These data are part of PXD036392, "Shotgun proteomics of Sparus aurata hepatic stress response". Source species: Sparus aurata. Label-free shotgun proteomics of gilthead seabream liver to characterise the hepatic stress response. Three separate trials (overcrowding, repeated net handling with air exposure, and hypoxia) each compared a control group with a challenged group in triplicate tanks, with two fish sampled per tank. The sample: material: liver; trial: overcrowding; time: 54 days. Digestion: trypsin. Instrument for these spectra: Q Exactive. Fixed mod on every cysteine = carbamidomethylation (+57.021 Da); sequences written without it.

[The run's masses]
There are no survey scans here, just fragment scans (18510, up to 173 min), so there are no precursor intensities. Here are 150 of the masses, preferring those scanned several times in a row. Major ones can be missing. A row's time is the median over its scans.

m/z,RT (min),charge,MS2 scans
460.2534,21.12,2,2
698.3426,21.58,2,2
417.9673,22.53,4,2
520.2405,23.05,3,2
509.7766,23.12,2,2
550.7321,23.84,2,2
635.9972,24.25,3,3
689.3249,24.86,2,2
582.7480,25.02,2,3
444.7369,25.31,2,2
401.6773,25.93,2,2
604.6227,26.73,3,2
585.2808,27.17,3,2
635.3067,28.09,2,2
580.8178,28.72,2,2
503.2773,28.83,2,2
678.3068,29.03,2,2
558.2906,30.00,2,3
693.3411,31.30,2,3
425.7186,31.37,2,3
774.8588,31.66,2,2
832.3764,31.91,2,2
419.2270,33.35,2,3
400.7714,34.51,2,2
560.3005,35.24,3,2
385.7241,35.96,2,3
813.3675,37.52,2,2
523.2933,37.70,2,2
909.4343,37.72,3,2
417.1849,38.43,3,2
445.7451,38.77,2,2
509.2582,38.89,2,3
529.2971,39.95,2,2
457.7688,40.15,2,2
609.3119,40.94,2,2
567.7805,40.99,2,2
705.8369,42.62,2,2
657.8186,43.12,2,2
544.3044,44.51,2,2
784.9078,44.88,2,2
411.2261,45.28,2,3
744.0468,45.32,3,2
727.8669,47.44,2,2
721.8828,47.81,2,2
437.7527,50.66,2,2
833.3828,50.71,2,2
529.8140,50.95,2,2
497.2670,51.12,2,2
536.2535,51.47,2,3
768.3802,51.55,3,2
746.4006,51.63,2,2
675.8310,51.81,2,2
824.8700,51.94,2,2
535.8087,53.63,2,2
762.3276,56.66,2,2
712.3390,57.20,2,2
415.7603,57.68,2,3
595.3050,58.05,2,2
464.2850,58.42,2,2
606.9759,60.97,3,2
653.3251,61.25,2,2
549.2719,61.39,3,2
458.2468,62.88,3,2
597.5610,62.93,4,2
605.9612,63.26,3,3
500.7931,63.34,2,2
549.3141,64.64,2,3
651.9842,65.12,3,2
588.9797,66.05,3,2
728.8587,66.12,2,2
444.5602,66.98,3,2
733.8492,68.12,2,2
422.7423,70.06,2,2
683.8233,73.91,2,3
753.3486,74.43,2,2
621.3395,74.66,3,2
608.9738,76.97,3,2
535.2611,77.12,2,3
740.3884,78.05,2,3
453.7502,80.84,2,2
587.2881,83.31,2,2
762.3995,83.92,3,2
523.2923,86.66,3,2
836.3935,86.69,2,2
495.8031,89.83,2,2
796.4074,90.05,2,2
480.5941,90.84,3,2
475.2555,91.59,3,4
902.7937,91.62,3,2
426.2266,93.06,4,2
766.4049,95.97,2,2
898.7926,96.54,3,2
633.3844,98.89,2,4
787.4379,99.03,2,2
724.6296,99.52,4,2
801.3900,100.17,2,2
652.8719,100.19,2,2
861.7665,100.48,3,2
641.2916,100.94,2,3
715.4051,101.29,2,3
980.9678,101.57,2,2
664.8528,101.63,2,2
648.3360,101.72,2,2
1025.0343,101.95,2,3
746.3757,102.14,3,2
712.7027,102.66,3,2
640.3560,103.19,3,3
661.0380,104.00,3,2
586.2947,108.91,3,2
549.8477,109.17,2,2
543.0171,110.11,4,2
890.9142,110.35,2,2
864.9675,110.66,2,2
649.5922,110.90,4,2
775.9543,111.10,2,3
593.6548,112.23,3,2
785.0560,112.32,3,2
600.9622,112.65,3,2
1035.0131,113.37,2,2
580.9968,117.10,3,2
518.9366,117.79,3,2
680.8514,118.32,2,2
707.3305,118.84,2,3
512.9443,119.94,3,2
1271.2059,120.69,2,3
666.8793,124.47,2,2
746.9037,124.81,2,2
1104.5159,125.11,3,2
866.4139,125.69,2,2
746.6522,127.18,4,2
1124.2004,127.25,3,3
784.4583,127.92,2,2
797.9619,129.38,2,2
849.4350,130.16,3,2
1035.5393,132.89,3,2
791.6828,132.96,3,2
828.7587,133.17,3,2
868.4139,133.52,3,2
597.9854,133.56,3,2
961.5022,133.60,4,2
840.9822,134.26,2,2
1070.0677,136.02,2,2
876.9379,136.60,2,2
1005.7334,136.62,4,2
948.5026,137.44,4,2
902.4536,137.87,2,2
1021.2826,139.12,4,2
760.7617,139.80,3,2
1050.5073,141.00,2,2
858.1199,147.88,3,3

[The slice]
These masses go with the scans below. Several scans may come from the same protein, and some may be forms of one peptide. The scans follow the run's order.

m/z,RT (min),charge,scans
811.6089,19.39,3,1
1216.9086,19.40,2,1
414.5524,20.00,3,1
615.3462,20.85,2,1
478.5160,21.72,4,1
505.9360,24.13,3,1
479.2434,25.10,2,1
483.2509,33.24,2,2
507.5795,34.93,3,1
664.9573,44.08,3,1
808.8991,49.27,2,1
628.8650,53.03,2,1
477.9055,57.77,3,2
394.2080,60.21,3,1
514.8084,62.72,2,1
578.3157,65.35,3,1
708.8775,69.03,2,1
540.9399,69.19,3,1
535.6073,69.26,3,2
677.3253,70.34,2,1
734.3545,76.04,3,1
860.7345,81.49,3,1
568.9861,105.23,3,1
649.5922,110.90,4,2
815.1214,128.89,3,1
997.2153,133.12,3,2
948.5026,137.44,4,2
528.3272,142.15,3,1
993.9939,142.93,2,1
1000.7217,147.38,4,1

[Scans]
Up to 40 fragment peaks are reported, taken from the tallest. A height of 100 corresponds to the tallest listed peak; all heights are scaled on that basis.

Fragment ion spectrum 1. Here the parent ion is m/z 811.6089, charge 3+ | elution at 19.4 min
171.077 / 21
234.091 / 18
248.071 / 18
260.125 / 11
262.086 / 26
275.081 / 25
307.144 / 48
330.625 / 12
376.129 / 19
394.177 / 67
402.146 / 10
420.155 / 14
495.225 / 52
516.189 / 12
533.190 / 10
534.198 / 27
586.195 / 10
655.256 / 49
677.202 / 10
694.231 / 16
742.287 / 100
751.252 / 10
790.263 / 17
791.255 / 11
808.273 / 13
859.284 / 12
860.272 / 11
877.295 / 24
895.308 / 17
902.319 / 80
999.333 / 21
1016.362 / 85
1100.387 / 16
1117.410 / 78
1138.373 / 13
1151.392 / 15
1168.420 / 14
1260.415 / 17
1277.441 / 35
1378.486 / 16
Assignments:
- y2, 307.144
- y3, 394.177
- y4, 495.225
- y5, 655.256
- y6, 742.287
- y7, 902.319
- y8, 1016.362
- y9, 1117.410
- y10, 1277.441
- y11, 1378.486
- b3, 260.125
- b4, 420.155
- b5, 534.198
- b6, 694.231
- b7, 751.252
- b8, 808.273
- b9, 895.308
- y8-NH3, 999.333
- y9-NH3, 1100.387
- y10-NH3, 1260.415
- b4-H2O, 402.146
- b5-H2O, 516.189
- b6-NH3, 677.202
- b8-H2O, 790.263
- b8-NH3, 791.255
- b9-H2O, 877.295
- b11-H2O, 1138.373
- internal-TC-CO, 234.091
- internal-SC, 248.071
- internal-TC, 262.086
- internal-CN, 275.081
- internal-TCN, 376.129
Interpretation: TGTCNCGGSCTCTNCSCTSCK
Confidence in the match: firm
Protein: Metallothionein A (mta, P52727)

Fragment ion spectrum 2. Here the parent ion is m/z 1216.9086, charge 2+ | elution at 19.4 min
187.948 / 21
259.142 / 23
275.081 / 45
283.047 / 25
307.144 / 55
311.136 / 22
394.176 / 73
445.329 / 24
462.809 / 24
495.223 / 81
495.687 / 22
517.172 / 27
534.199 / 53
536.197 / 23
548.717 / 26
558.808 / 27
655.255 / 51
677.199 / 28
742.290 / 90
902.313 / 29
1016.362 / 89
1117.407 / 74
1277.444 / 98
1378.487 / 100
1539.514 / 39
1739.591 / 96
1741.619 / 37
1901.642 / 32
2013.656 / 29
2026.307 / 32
Same neutral mass as scan 1, in a different charge state and at about the same time. Recurring here: scan 1's y4, y5, y6, y7, y8, y9, y10 and y11.
Assignments:
- y2, 307.144
- y3, 394.176
- y4, 495.223
- y5, 655.255
- y6, 742.290
- y7, 902.313
- y8, 1016.362
- y9, 1117.407
- y10, 1277.444
- y11, 1378.487
- y15, 1739.591
- y17, 2013.656
- b5, 534.199
- b5-NH3, 517.172
- b6-NH3, 677.199
- internal-CN, 275.081
Interpretation: TGTCNCGGSCTCTNCSCTSCK
Confidence in the match: firm
Protein: Metallothionein A (mta, P52727)

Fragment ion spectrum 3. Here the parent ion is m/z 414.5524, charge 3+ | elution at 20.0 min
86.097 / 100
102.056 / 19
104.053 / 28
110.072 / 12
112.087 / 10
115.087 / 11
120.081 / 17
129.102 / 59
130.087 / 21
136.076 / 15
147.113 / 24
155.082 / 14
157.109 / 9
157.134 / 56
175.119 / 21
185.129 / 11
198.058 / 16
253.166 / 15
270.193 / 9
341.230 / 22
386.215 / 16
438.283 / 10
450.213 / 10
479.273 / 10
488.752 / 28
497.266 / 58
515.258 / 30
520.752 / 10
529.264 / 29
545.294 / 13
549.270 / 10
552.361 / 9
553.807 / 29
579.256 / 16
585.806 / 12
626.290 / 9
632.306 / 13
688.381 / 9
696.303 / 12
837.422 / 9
Assignments:
- y1, 175.119
- y3, 450.213
- y4, 579.256
- y8++, 529.264
- y9++, 585.806
- b2, 185.129
- b3, 341.230
- b4, 438.283
- y1-H2O, 157.109
- y3-CH4SO, 386.215
- y4-CH4SO, 515.258
- y7-CH4SO, 837.422
- y8-CH4SO++, 497.266
- y8-NH3++, 520.752
- y9-CH4SO++, 553.807
- a2, 157.134
- internal-RPPQ, 479.273
- imm. L/I, 86.097
- imm. E, 102.056
- imm. M, 104.053
- imm. R-NH3, 112.087
Interpretation: ALRPPQEQM[Oxidation]R
Confidence in the match: firm
Protein: PYD and CARD domain containing (LOC115567534, A0A671Y314)

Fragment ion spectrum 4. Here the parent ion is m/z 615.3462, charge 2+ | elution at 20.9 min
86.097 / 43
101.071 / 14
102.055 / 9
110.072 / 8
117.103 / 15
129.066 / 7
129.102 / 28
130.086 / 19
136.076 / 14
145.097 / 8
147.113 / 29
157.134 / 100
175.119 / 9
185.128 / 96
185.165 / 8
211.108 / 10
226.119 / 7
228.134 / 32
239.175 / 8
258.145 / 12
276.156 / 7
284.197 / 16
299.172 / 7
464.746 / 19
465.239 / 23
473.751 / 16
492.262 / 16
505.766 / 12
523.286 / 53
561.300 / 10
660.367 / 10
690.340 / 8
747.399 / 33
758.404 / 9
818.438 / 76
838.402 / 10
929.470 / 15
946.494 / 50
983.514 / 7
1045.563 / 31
Assignments:
- y1, 147.113
- y2, 276.156
- y4, 561.300
- y5, 660.367
- y6, 747.399
- y7, 818.438
- y8, 946.494
- y8++, 473.751
- y9, 1045.563
- y9++, 523.286
- b2, 185.128
- b3, 284.197
- y1-H2O, 129.102
- y1-NH3, 130.086
- y2-H2O, 258.145
- y8-NH3, 929.470
- y8-H2O++, 464.746
- y8-NH3++, 465.239
- a2, 157.134
- internal-VQ, 228.134
- internal-VQA, 299.172
- imm. L/I, 86.097
- imm. Q, 101.071
- imm. E, 102.055
Interpretation: AIVQASVREEK
Confidence in the match: firm
Protein: Aminoacyl tRNA synthetase complex interacting multifunctional protein 1a (AIMP1, A0A671WZG6)

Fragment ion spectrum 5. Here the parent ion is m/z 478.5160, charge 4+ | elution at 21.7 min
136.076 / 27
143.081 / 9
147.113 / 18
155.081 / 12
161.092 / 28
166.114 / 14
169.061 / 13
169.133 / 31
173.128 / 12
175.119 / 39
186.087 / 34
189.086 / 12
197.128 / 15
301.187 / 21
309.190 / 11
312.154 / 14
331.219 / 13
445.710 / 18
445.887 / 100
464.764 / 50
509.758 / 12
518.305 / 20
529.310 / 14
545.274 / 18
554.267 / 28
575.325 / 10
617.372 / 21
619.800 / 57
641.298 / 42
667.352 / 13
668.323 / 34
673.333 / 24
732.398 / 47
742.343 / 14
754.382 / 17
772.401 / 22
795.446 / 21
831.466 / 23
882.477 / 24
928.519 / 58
Assignments:
- y1, 175.119
- y4, 518.305
- y5, 617.372
- y5++, 309.190
- y6, 732.398
- y7, 831.466
- y8, 928.519
- y8++, 464.764
- b2, 189.086
- b8, 742.343
- a2, 161.092
- internal-PVD, 312.154
Interpretation: TSGGRPADLKPVDVTNKR
Confidence in the match: good
Protein: Caldesmon 1b (A0A671WYI9)

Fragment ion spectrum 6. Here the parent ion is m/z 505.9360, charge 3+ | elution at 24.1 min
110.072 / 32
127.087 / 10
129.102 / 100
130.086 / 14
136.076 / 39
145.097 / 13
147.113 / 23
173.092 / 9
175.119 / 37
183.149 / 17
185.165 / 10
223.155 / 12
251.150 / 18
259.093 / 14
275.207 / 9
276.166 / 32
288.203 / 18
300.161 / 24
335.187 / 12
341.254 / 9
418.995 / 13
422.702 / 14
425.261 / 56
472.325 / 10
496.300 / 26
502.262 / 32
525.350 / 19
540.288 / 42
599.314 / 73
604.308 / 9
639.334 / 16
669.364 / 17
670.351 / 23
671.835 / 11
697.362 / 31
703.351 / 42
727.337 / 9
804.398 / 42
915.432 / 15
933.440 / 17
Assignments:
- y1, 175.119
- y2, 288.203
- y3, 425.261
- y4, 540.288
- y5, 703.351
- y6, 804.398
- y7, 933.440
- b3, 341.254
- y7-H2O, 915.432
- imm. H, 110.072
- imm. Y, 136.076
Interpretation: KVINQETYDHIR
Confidence in the match: firm
Protein: PYD and CARD domain containing (LOC115567534, A0A671Y314)

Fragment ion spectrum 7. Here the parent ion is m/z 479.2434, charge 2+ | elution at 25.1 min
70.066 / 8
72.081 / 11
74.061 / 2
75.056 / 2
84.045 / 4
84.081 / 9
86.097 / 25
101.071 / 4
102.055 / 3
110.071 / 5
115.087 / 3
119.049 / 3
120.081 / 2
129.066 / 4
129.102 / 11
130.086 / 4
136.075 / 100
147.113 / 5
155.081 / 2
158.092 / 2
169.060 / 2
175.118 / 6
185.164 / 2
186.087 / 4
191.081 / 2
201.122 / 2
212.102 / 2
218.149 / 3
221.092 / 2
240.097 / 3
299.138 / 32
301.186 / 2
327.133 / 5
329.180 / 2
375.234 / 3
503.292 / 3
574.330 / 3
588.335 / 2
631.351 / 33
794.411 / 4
Assignments:
- y1, 175.118
- y3, 375.234
- y4, 503.292
- y5, 574.330
- y6, 631.351
- y7, 794.411
- b2, 327.133
- y1-NH3, 158.092
- a2, 299.138
- internal-GA, 129.066
- internal-TV, 201.122
- internal-YG, 221.092
- internal-QTV, 329.180
- imm. V, 72.081
- imm. T, 74.061
- imm. Q-NH3, 84.045
- imm. Q, 101.071
- imm. Y, 136.075
Interpretation: YYGAQTVR
Confidence in the match: firm
Protein: Fumarate hydratase, mitochondrial (FH, A0A671VNF3)

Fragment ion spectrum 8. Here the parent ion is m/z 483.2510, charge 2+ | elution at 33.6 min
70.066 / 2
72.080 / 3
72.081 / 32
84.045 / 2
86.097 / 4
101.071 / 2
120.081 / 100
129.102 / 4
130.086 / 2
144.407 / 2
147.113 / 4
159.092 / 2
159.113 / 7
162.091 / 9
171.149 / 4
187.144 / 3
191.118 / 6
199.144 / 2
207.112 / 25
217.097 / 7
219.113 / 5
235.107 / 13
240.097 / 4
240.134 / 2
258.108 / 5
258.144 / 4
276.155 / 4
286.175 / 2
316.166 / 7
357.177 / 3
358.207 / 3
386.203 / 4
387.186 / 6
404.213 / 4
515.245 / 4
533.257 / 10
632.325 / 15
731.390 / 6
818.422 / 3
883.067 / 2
Assignments:
- y1, 147.113
- y7, 731.390
- y8, 818.422
- b2, 235.107
- y1-H2O, 129.102
- y1-NH3, 130.086
- b2-H2O, 217.097
- a2, 207.112
- imm. P, 70.066
- imm. E-H2O, 84.045
- imm. L/I, 86.097
- imm. F, 120.081
Interpretation: FSLESTPGK
Confidence in the match: tentative
Protein: Ig-like domain-containing protein (A0A671XVM1), if the peptide is right

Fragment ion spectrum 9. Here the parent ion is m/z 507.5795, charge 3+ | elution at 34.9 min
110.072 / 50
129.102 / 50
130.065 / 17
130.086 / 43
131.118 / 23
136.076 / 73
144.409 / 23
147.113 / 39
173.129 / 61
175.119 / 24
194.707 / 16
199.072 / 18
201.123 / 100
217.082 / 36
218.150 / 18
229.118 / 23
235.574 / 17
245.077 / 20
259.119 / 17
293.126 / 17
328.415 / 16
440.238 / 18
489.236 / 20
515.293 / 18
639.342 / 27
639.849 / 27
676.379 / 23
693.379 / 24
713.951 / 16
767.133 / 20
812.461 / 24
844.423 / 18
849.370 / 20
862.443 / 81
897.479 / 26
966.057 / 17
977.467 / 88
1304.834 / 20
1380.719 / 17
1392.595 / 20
Assignments:
- y1, 147.113
- y5, 676.379
- y7, 862.443
- y8, 977.467
- y8++, 489.236
- b2, 229.118
- y1-H2O, 129.102
- y1-NH3, 130.086
- y7-H2O, 844.423
- a2, 201.123
Interpretation: VEDTVDGEERPFK
Confidence in the match: good
Protein: Caldesmon 1b (A0A671WYI9)

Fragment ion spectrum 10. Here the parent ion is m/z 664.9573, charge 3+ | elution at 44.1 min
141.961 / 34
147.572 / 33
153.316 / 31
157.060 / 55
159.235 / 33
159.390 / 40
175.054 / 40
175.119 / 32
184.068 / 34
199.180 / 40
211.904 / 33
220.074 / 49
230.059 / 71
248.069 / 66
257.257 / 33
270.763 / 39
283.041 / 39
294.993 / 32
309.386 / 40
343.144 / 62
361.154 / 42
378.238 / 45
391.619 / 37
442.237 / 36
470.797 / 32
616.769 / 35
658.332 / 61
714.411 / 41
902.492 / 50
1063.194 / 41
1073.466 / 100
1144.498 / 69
Assignments:
- y5, 658.332
- y9, 1073.466
- y10, 1144.498
- b2, 248.069
- b3, 361.154
- b2-H2O, 230.059
- b3-H2O, 343.144
- a2, 220.074
Interpretation: CSLTLNCAGNEDHCITK
Confidence in the match: good
Protein: UPAR/Ly6 domain-containing protein (LOC115567119, A0A671XIT9)

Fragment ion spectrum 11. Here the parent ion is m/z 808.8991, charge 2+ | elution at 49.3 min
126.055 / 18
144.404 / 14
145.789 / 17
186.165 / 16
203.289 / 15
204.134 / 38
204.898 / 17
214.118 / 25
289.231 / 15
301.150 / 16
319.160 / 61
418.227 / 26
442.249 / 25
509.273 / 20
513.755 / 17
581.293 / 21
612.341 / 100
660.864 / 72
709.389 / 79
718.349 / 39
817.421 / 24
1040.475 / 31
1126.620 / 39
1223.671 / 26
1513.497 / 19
Assignments:
- y2, 204.134
- y3, 319.160
- y4, 418.227
- y5, 581.293
- y6, 718.349
- y7, 817.421
- y9++, 509.273
- b2, 214.118
- y3-H2O, 301.150
Interpretation: VNEQESLVHYVN[Deamidated]GK
Confidence in the match: firm
Protein: Amine oxidase (mao, A0A671TPY8)

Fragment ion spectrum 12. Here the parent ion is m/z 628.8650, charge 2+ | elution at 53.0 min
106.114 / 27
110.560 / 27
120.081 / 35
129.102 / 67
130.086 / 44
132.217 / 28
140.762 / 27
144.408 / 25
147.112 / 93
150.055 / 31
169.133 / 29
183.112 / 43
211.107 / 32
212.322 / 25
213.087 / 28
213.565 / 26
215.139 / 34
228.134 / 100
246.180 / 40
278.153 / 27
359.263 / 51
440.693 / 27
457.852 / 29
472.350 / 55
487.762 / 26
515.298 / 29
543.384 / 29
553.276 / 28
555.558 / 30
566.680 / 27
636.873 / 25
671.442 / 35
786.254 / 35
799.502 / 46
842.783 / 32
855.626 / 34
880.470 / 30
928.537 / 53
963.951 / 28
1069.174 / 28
Assignments:
- y1, 147.112
- y2, 246.180
- y3, 359.263
- y4, 472.350
- y5, 543.384
- y6, 671.442
- y7, 799.502
- y8, 928.537
- y9++, 515.298
- b2, 228.134
- y1-H2O, 129.102
- y1-NH3, 130.086
- b2-NH3, 211.107
Interpretation: LNTEQQALLVK
Confidence in the match: firm
Protein: B box-type domain-containing protein (A0A671UPJ7)

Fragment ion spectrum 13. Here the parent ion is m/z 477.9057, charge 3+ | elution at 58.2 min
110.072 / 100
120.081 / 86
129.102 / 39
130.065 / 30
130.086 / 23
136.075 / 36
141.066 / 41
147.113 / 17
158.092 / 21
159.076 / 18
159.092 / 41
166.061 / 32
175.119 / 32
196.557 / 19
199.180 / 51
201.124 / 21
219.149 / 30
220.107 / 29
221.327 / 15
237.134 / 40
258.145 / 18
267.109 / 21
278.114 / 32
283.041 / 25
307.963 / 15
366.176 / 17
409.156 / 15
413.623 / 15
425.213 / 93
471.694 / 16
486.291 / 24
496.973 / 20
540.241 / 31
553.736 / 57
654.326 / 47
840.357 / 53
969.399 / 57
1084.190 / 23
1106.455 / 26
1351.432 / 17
Assignments:
- y1, 175.119
- y3, 425.213
- y4, 540.241
- y6, 840.357
- y7, 969.399
- y8, 1106.455
- y8++, 553.736
- y1-NH3, 158.092
- a2, 199.180
- internal-VH, 237.134
- internal-HE, 267.109
- internal-VHE, 366.176
- imm. H, 110.072
- imm. Y, 136.075
- imm. W, 159.092
Interpretation: IIVHENWDSYR
Confidence in the match: firm
Protein: pancreatic elastase II (LOC115584397, A0A671X997)

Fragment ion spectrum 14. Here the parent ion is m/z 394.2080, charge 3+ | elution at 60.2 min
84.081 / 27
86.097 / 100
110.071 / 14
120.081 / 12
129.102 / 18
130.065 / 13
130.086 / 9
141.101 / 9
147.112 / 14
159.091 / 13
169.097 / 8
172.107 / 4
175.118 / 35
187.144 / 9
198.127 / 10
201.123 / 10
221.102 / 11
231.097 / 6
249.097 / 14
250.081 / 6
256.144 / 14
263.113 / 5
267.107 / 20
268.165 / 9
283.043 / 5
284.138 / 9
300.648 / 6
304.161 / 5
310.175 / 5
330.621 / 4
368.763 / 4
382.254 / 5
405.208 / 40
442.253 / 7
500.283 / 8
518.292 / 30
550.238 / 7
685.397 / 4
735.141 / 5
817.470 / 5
Assignments:
- y1, 175.118
- y2, 304.161
- y3, 405.208
- y4, 518.292
- b2, 267.107
- b4, 550.238
- y4-H2O, 500.283
- b2-H2O, 249.097
- internal-TE, 231.097
- internal-PW-CO, 256.144
- internal-PW, 284.138
- imm. L/I, 86.097
- imm. H, 110.071
- imm. W, 159.091
Interpretation: EHPWLLTER
Confidence in the match: firm
Protein: ATP-citrate synthase (ACLY, A0A671XM43)

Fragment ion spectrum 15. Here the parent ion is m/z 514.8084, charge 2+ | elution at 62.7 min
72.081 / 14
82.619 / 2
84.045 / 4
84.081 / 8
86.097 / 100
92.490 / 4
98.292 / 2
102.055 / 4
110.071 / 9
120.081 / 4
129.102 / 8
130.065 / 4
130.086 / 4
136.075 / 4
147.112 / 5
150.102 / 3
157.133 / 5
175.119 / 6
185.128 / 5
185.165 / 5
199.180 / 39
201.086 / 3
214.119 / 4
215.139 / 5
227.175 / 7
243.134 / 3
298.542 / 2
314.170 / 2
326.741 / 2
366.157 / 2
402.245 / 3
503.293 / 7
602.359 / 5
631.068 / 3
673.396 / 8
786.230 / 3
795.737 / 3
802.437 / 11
Assignments:
- y1, 175.119
- y3, 402.245
- y4, 503.293
- y5, 602.359
- y6, 673.396
- y7, 802.437
- b2, 227.175
- a2, 199.180
- internal-EA, 201.086
- internal-IE-CO, 215.139
- internal-IE, 243.134
- internal-IEA, 314.170
- imm. V, 72.081
- imm. E-H2O, 84.045
- imm. L/I, 86.097
- imm. E, 102.055
Interpretation: LIEAVTNLR
Confidence in the match: firm
Protein: B box-type domain-containing protein (A0A671UPJ7)

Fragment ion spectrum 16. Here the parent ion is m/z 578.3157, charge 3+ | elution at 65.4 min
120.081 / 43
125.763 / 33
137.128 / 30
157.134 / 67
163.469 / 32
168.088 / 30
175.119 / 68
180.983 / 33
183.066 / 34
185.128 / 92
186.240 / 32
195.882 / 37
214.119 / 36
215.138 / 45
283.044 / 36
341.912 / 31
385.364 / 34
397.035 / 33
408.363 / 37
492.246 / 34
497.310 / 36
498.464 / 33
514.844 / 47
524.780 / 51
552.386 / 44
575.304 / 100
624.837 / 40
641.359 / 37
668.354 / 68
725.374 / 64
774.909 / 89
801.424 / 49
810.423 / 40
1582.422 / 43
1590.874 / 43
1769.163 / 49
Assignments:
- y1, 175.119
- y9++, 524.780
- y10++, 575.304
- y11++, 624.837
- y12++, 668.354
- y13++, 725.374
- y14++, 774.909
- y15++, 810.423
- b2, 185.128
- y15-H2O++, 801.424
- a2, 157.134
- internal-VN, 214.119
Interpretation: LAVNSVTAGDYTRPLR
Confidence in the match: firm
Protein: Translin (TSN, A0A671XMP1)

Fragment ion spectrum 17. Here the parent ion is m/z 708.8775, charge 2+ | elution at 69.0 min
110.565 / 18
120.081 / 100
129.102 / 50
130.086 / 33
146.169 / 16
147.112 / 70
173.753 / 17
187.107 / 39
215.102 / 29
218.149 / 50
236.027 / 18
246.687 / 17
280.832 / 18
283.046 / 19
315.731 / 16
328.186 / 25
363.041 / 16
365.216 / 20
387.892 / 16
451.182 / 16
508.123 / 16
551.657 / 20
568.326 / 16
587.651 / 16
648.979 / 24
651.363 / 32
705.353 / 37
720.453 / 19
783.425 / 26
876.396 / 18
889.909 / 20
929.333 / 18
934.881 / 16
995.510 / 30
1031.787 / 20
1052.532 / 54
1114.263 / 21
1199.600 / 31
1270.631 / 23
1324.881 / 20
Assignments:
- y1, 147.112
- y2, 218.149
- y3, 365.216
- y7, 705.353
- y12++, 651.363
- b2, 215.102
- b3, 328.186
- b9, 995.510
- b10, 1052.532
- b11, 1199.600
- b12, 1270.631
- y1-H2O, 129.102
- y1-NH3, 130.086
- a2, 187.107
- imm. F, 120.081
Interpretation: DVLLRDGPEGFAK
Confidence in the match: firm
Protein: Pyruvate carboxylase (PC, A0A671YZ76)

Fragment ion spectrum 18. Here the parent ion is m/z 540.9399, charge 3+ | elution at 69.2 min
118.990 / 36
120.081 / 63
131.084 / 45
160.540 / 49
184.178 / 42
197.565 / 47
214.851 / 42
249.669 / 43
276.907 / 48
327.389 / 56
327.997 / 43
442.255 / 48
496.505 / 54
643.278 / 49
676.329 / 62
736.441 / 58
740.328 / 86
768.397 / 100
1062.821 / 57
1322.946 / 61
Assignments:
- y5, 643.278
- y6, 740.328
- b8, 768.397
- y6-CH4SO, 676.329
- imm. F, 120.081
Interpretation: IEGRPGASLPSM[Oxidation]DFK
Confidence in the match: tentative
Protein: Pyruvate carboxylase (PC, A0A671YZ76), if the peptide is right

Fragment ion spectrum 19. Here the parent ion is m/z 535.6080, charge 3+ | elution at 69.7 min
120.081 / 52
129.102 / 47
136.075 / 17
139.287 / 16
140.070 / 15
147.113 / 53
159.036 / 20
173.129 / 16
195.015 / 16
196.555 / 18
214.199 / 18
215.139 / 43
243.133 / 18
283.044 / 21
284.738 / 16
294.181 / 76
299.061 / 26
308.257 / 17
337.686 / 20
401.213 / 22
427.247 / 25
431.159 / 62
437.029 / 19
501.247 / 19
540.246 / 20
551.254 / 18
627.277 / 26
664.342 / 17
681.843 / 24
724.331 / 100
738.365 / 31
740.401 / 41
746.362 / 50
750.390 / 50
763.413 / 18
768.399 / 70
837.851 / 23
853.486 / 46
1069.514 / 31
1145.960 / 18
Assignments:
- y1, 147.113
- y2, 294.181
- y4, 540.246
- y5, 627.277
- y6, 724.331
- y13++, 681.843
- y14++, 746.362
- b2, 243.133
- b8, 768.399
- y1-H2O, 129.102
- b7-NH3, 664.342
- b8-H2O, 750.390
- a2, 215.139
- a8, 740.401
- internal-PSMD, 431.159
- imm. F, 120.081
Interpretation: IEGRPGASLPSMDFK
Confidence in the match: firm
Protein: Pyruvate carboxylase (PC, A0A671YZ76)

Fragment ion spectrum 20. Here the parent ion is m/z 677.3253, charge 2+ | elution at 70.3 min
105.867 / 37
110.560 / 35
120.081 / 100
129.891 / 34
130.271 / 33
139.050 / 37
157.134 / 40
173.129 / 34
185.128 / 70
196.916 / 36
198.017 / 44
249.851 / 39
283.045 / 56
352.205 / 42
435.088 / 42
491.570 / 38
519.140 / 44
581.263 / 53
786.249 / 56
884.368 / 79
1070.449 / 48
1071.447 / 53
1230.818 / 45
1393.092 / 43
Assignments:
- y4, 581.263
- y7, 884.368
- y8, 1070.449
- b2, 185.128
- a2, 157.134
- y8 iso1, 1071.447
Interpretation: IAVWTSDYENR
Confidence in the match: good
Protein: Eukaryotic translation initiation factor 4eb (EIF4E, A0A671WV84)

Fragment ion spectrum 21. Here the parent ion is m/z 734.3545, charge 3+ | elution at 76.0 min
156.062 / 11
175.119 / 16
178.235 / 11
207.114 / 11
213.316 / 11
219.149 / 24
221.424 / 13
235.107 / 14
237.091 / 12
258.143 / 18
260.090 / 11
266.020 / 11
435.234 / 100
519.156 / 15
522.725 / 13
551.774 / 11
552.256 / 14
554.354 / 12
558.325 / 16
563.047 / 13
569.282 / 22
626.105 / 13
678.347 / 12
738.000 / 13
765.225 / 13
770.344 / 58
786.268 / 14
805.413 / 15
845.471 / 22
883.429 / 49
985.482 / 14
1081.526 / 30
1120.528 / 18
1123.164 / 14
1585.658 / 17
Assignments:
- y1, 175.119
- y3, 435.234
- y6, 770.344
- y7, 883.429
- y9, 1081.526
- b5, 569.282
- b7, 805.413
- b10, 1120.528
- b5-NH3, 552.256
Interpretation: GNFHLHVSNNPTLGYDPYR
Confidence in the match: good
Protein: Alpha-2-macroglobulin bait region domain-containing protein (LOC115568978, A0A671UBV1)

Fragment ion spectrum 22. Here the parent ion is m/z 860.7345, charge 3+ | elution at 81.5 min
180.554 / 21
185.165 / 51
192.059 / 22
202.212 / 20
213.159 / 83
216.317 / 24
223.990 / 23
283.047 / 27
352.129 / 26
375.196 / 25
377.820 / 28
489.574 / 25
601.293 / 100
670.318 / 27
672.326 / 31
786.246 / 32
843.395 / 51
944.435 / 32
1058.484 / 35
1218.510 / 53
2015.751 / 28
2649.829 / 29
Assignments:
- y3, 375.196
- y5, 601.293
- y6, 672.326
- y8, 843.395
- y9, 944.435
- y10, 1058.484
- y11, 1218.510
- b2, 213.159
- a2, 185.165
Interpretation: IVVTSLCCTTNLCNTGNAPEAER
Confidence in the match: good
Protein: UPAR/Ly6 domain-containing protein (LOC115567119, A0A671XIT9)

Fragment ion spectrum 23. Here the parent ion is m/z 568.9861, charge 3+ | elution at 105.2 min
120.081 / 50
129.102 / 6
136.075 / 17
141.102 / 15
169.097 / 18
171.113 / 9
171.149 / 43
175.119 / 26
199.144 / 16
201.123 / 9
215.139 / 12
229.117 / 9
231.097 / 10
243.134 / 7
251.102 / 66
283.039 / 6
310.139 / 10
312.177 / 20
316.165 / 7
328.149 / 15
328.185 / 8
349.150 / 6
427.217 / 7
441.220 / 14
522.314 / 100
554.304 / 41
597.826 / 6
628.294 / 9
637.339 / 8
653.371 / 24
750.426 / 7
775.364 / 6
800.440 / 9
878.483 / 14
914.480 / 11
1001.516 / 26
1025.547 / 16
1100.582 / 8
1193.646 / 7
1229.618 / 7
Assignments:
- y1, 175.119
- y4, 522.314
- y5, 637.339
- y6, 750.426
- y7, 878.483
- y8, 1025.547
- y10, 1193.646
- b2, 199.144
- b3, 328.185
- a2, 171.149
- internal-AP-CO, 141.102
- internal-AP, 169.097
- internal-VE-CO, 201.123
- internal-EI-CO, 215.139
- internal-VE, 229.117
- internal-EI, 243.134
- internal-PAF, 316.165
- imm. F, 120.081
Interpretation: VVEIAPAFQLDPHLR
Confidence in the match: firm
Protein: Pyruvate carboxylase (PC, A0A671YZ76)
Likely also present: DYPTEVSNFVLEHR/3 at m/z 569.28, with y2 312.177, y3 441.220, y4 554.304, y5 653.371, y6 800.440, y7 914.480, y8 1001.516, y9 1100.582, y10 1229.618

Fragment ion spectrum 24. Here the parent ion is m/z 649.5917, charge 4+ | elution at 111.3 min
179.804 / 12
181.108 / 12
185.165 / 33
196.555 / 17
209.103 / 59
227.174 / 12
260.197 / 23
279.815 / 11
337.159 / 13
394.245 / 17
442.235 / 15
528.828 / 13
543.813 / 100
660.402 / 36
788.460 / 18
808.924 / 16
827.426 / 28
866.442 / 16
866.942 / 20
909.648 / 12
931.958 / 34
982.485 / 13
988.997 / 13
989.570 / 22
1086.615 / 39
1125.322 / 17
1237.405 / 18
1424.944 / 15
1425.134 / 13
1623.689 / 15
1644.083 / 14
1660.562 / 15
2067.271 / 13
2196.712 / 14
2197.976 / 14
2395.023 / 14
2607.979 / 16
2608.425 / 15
Assignments:
- y6, 660.402
- y7, 788.460
- y14++, 808.924
- y15++, 866.442
- y16++, 931.958
- b2, 209.103
- b3, 337.159
- a2, 181.108
- y15++ iso1, 866.942
Interpretation: AHQGLLLMDTTFRDAHQSLLATR
Confidence in the match: good
Protein: Pyruvate carboxylase (PC, A0A671YZ76)

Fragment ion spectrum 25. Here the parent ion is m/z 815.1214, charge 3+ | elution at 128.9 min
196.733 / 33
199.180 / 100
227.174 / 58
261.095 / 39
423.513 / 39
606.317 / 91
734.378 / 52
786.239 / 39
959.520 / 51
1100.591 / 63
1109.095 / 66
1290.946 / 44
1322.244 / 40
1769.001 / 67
Assignments:
- y6, 606.317
- y7, 734.378
- y18++, 959.520
- y21++, 1109.095
- b2, 227.174
- y21-NH3++, 1100.591
- a2, 199.180
Interpretation: LIEAVTNLRDIALTSVQSSVSAR
Confidence in the match: tentative
Protein: B box-type domain-containing protein (A0A671UPJ7), if the peptide is right

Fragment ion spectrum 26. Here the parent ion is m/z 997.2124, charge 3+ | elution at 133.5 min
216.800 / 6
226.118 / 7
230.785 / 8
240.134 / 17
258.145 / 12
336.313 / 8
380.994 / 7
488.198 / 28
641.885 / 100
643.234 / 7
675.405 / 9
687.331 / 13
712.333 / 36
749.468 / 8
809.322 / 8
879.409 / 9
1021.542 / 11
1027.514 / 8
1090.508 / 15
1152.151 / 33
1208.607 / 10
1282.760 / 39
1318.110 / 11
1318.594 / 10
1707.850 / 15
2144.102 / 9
Assignments:
- y11, 1282.760
- y11++, 641.885
- y21++, 1152.151
- b7, 687.331
- b17, 1707.850
- internal-PSSTD, 488.198
Interpretation: AKPSSTDPVIPPITMGDPPIGFRDVLLR
Confidence in the match: tentative
Protein: Pyruvate carboxylase (PC, A0A671YZ76), if the peptide is right

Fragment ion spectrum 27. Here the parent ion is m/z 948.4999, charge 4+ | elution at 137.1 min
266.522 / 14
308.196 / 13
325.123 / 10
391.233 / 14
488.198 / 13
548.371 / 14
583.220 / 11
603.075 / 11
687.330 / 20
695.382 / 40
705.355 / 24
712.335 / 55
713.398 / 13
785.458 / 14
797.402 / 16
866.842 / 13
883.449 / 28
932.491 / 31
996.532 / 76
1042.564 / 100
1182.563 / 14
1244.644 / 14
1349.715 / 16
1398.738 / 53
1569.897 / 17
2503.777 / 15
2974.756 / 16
Assignments:
- y7, 705.355
- y19++, 1042.564
- y19+++, 695.382
- y23++, 1244.644
- y25++, 1349.715
- y26+++, 932.491
- b7, 687.330
- b9, 883.449
- b10, 996.532
- y13-H2O, 1398.738
- internal-IPP, 308.196
- internal-PSSTD, 488.198
Interpretation: AKPSSTDPVIPPITMGDPPIGFRDVLLRDGPEGFAK
Confidence in the match: tentative
Protein: Pyruvate carboxylase (PC, A0A671YZ76), if the peptide is right

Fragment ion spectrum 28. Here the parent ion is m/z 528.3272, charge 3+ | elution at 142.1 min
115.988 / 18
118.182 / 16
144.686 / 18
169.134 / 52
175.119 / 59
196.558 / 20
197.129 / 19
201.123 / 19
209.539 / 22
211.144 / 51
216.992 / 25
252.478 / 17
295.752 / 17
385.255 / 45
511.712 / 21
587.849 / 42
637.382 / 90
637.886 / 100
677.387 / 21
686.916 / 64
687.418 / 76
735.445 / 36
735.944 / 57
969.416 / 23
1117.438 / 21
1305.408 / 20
Assignments: -
Interpretation: no reliable match

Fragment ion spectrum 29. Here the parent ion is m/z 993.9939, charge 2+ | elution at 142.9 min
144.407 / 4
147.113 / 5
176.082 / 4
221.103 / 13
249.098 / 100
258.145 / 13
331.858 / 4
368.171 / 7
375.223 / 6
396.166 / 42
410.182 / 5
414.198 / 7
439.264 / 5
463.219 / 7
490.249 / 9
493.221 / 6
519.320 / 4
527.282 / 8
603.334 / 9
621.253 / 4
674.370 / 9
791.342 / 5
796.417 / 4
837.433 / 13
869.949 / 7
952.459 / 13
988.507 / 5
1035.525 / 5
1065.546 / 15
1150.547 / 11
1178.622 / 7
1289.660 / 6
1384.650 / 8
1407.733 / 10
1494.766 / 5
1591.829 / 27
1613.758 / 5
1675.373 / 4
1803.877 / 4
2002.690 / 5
Assignments:
- y1, 147.113
- y3, 375.223
- y4, 490.249
- y5, 603.334
- y6, 674.370
- y7, 837.433
- y8, 952.459
- y9, 1065.546
- y10, 1178.622
- y12, 1407.733
- y13, 1494.766
- y14, 1591.829
- y14++, 796.417
- y15++, 869.949
- b2, 249.098
- b3, 396.166
- b4, 493.221
- b9, 1035.525
- b10, 1150.547
- b12, 1384.650
- y2-H2O, 258.145
- y11-NH3, 1289.660
- b7-H2O, 791.342
- a2, 221.103
- a3, 368.171
- internal-PSTQ, 414.198
- internal-LDYA, 463.219
- internal-PSTQL, 527.282
Interpretation: [Gln->pyro-Glu]-QHFPSTQLLDYALDVEK
Confidence in the match: firm
Protein: ATP-citrate synthase (ACLY, A0A671XM43)

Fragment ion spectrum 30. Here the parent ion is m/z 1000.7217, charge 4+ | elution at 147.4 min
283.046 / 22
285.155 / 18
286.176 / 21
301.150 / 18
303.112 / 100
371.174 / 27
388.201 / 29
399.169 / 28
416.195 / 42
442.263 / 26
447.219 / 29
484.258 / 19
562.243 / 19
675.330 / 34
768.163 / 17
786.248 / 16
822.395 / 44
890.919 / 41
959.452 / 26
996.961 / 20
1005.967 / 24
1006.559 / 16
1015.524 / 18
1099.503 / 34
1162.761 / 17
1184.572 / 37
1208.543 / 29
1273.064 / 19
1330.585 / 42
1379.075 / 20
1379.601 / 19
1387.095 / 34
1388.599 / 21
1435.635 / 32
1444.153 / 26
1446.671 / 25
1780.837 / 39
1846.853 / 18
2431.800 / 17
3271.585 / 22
Assignments:
- y4, 447.219
- y5, 562.243
- y6, 675.330
- y7, 822.395
- y8, 959.452
- y10, 1184.572
- y15, 1780.837
- y15++, 890.919
- y17++, 1005.967
- y23++, 1387.095
- b3, 303.112
- b4, 416.195
- b10, 1015.524
- y3-H2O, 301.150
- y17-H2O++, 996.961
- b4-NH3, 399.169
- a4, 388.201
- internal-LAT, 286.176
Interpretation: GNMILATLNSVLNDESMWETPHTFNPQHFLDQDGK
Confidence in the match: good
Protein: a variant or close relative of Cytochrome P450 2J6-like (LOC115591998, A0A671W4Q3)

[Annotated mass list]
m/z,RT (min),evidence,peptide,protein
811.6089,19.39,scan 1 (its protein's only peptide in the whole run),TGTCNCGGSCTCTNCSCTSCK,mta (rests on one peptide)
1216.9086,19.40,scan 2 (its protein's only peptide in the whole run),TGTCNCGGSCTCTNCSCTSCK,mta (rests on one peptide)
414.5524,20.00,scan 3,ALRPPQEQM[Oxidation]R,PYD and CARD domain containing (A0A671Y314)
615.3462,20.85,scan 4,AIVQASVREEK,AIMP1
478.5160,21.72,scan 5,TSGGRPADLKPVDVTNKR,Caldesmon 1b (A0A671WYI9)
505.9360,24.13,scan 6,KVINQETYDHIR,PYD and CARD domain containing (A0A671Y314)
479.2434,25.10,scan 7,YYGAQTVR,"Fumarate hydratase, mitochondrial (A0A671VNF3)"
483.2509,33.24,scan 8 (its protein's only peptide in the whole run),FSLESTPGK (only a guess),"Ig-like domain-containing protein (A0A671XVM1), if the peptide is right (rests on one peptide)"
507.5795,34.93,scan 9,VEDTVDGEERPFK,Caldesmon 1b (A0A671WYI9)
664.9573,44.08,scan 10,CSLTLNCAGNEDHCITK,UPAR/Ly6 domain-containing protein (A0A671XIT9)
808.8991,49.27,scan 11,VNEQESLVHYVN[Deamidated]GK,mao
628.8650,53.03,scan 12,LNTEQQALLVK,B box-type domain-containing protein (A0A671UPJ7)
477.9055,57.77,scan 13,IIVHENWDSYR,pancreatic elastase II (A0A671X997)
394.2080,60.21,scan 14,EHPWLLTER,ACLY
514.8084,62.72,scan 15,LIEAVTNLR,B box-type domain-containing protein (A0A671UPJ7)
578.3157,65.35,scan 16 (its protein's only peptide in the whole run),LAVNSVTAGDYTRPLR,TSN (rests on one peptide)
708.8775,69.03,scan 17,DVLLRDGPEGFAK,Pyruvate carboxylase (A0A671YZ76)
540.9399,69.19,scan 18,IEGRPGASLPSM[Oxidation]DFK (uncertain),"Pyruvate carboxylase (A0A671YZ76), if the peptide is right"
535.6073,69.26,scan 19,IEGRPGASLPSMDFK,Pyruvate carboxylase (A0A671YZ76)
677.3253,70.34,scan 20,IAVWTSDYENR,EIF4E
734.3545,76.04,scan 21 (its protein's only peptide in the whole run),GNFHLHVSNNPTLGYDPYR,Alpha-2-macroglobulin bait region domain-containing protein (A0A671UBV1) (rests on one peptide)
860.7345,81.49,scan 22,IVVTSLCCTTNLCNTGNAPEAER,UPAR/Ly6 domain-containing protein (A0A671XIT9)
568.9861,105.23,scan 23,VVEIAPAFQLDPHLR,Pyruvate carboxylase (A0A671YZ76)
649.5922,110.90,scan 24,AHQGLLLMDTTFRDAHQSLLATR,Pyruvate carboxylase (A0A671YZ76)
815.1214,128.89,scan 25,LIEAVTNLRDIALTSVQSSVSAR (uncertain),"B box-type domain-containing protein (A0A671UPJ7), if the peptide is right"
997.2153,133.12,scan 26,AKPSSTDPVIPPITMGDPPIGFRDVLLR (uncertain),"Pyruvate carboxylase (A0A671YZ76), if the peptide is right"
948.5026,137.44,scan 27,AKPSSTDPVIPPITMGDPPIGFRDVLLRDGPEGFAK (uncertain),"Pyruvate carboxylase (A0A671YZ76), if the peptide is right"
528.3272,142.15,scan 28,not assigned,-
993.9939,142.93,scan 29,[Gln->pyro-Glu]-QHFPSTQLLDYALDVEK,ACLY
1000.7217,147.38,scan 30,GNMILATLNSVLNDESMWETPHTFNPQHFLDQDGK,a variant or close relative of Cytochrome P450 2J6-like (A0A671W4Q3)

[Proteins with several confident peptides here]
- Scans 3 and 6: 2 peptides of PYD and CARD domain containing (LOC115567534, A0A671Y314). These scans cover residues 142-163 of its 197 residues.
- Scans 5 and 9: 2 peptides of Caldesmon 1b (A0A671WYI9). These scans cover residues 256-268 and 387-404 of its 483 residues.
- Scans 10 and 22: 2 peptides of UPAR/Ly6 domain-containing protein (LOC115567119, A0A671XIT9). These scans cover residues 86-108 and 124-140 of its 204 residues.
- Scans 12 and 15: 2 peptides of B box-type domain-containing protein (A0A671UPJ7). These scans cover residues 115-125 and 151-159 of its 381 residues. Scan 25 may belong here too.
- Scans 14 and 29: 2 peptides of ATP-citrate synthase (ACLY, A0A671XM43). These scans cover residues 46-54 and 998-1014 of its 1103 residues.
- Scans 17, 19, 23 and 24: 4 peptides of Pyruvate carboxylase (PC, A0A671YZ76). These scans cover residues 281-295, 550-562, 566-588 and 981-995 of its 1186 residues. Scans 18, 26 and 27 may belong here too.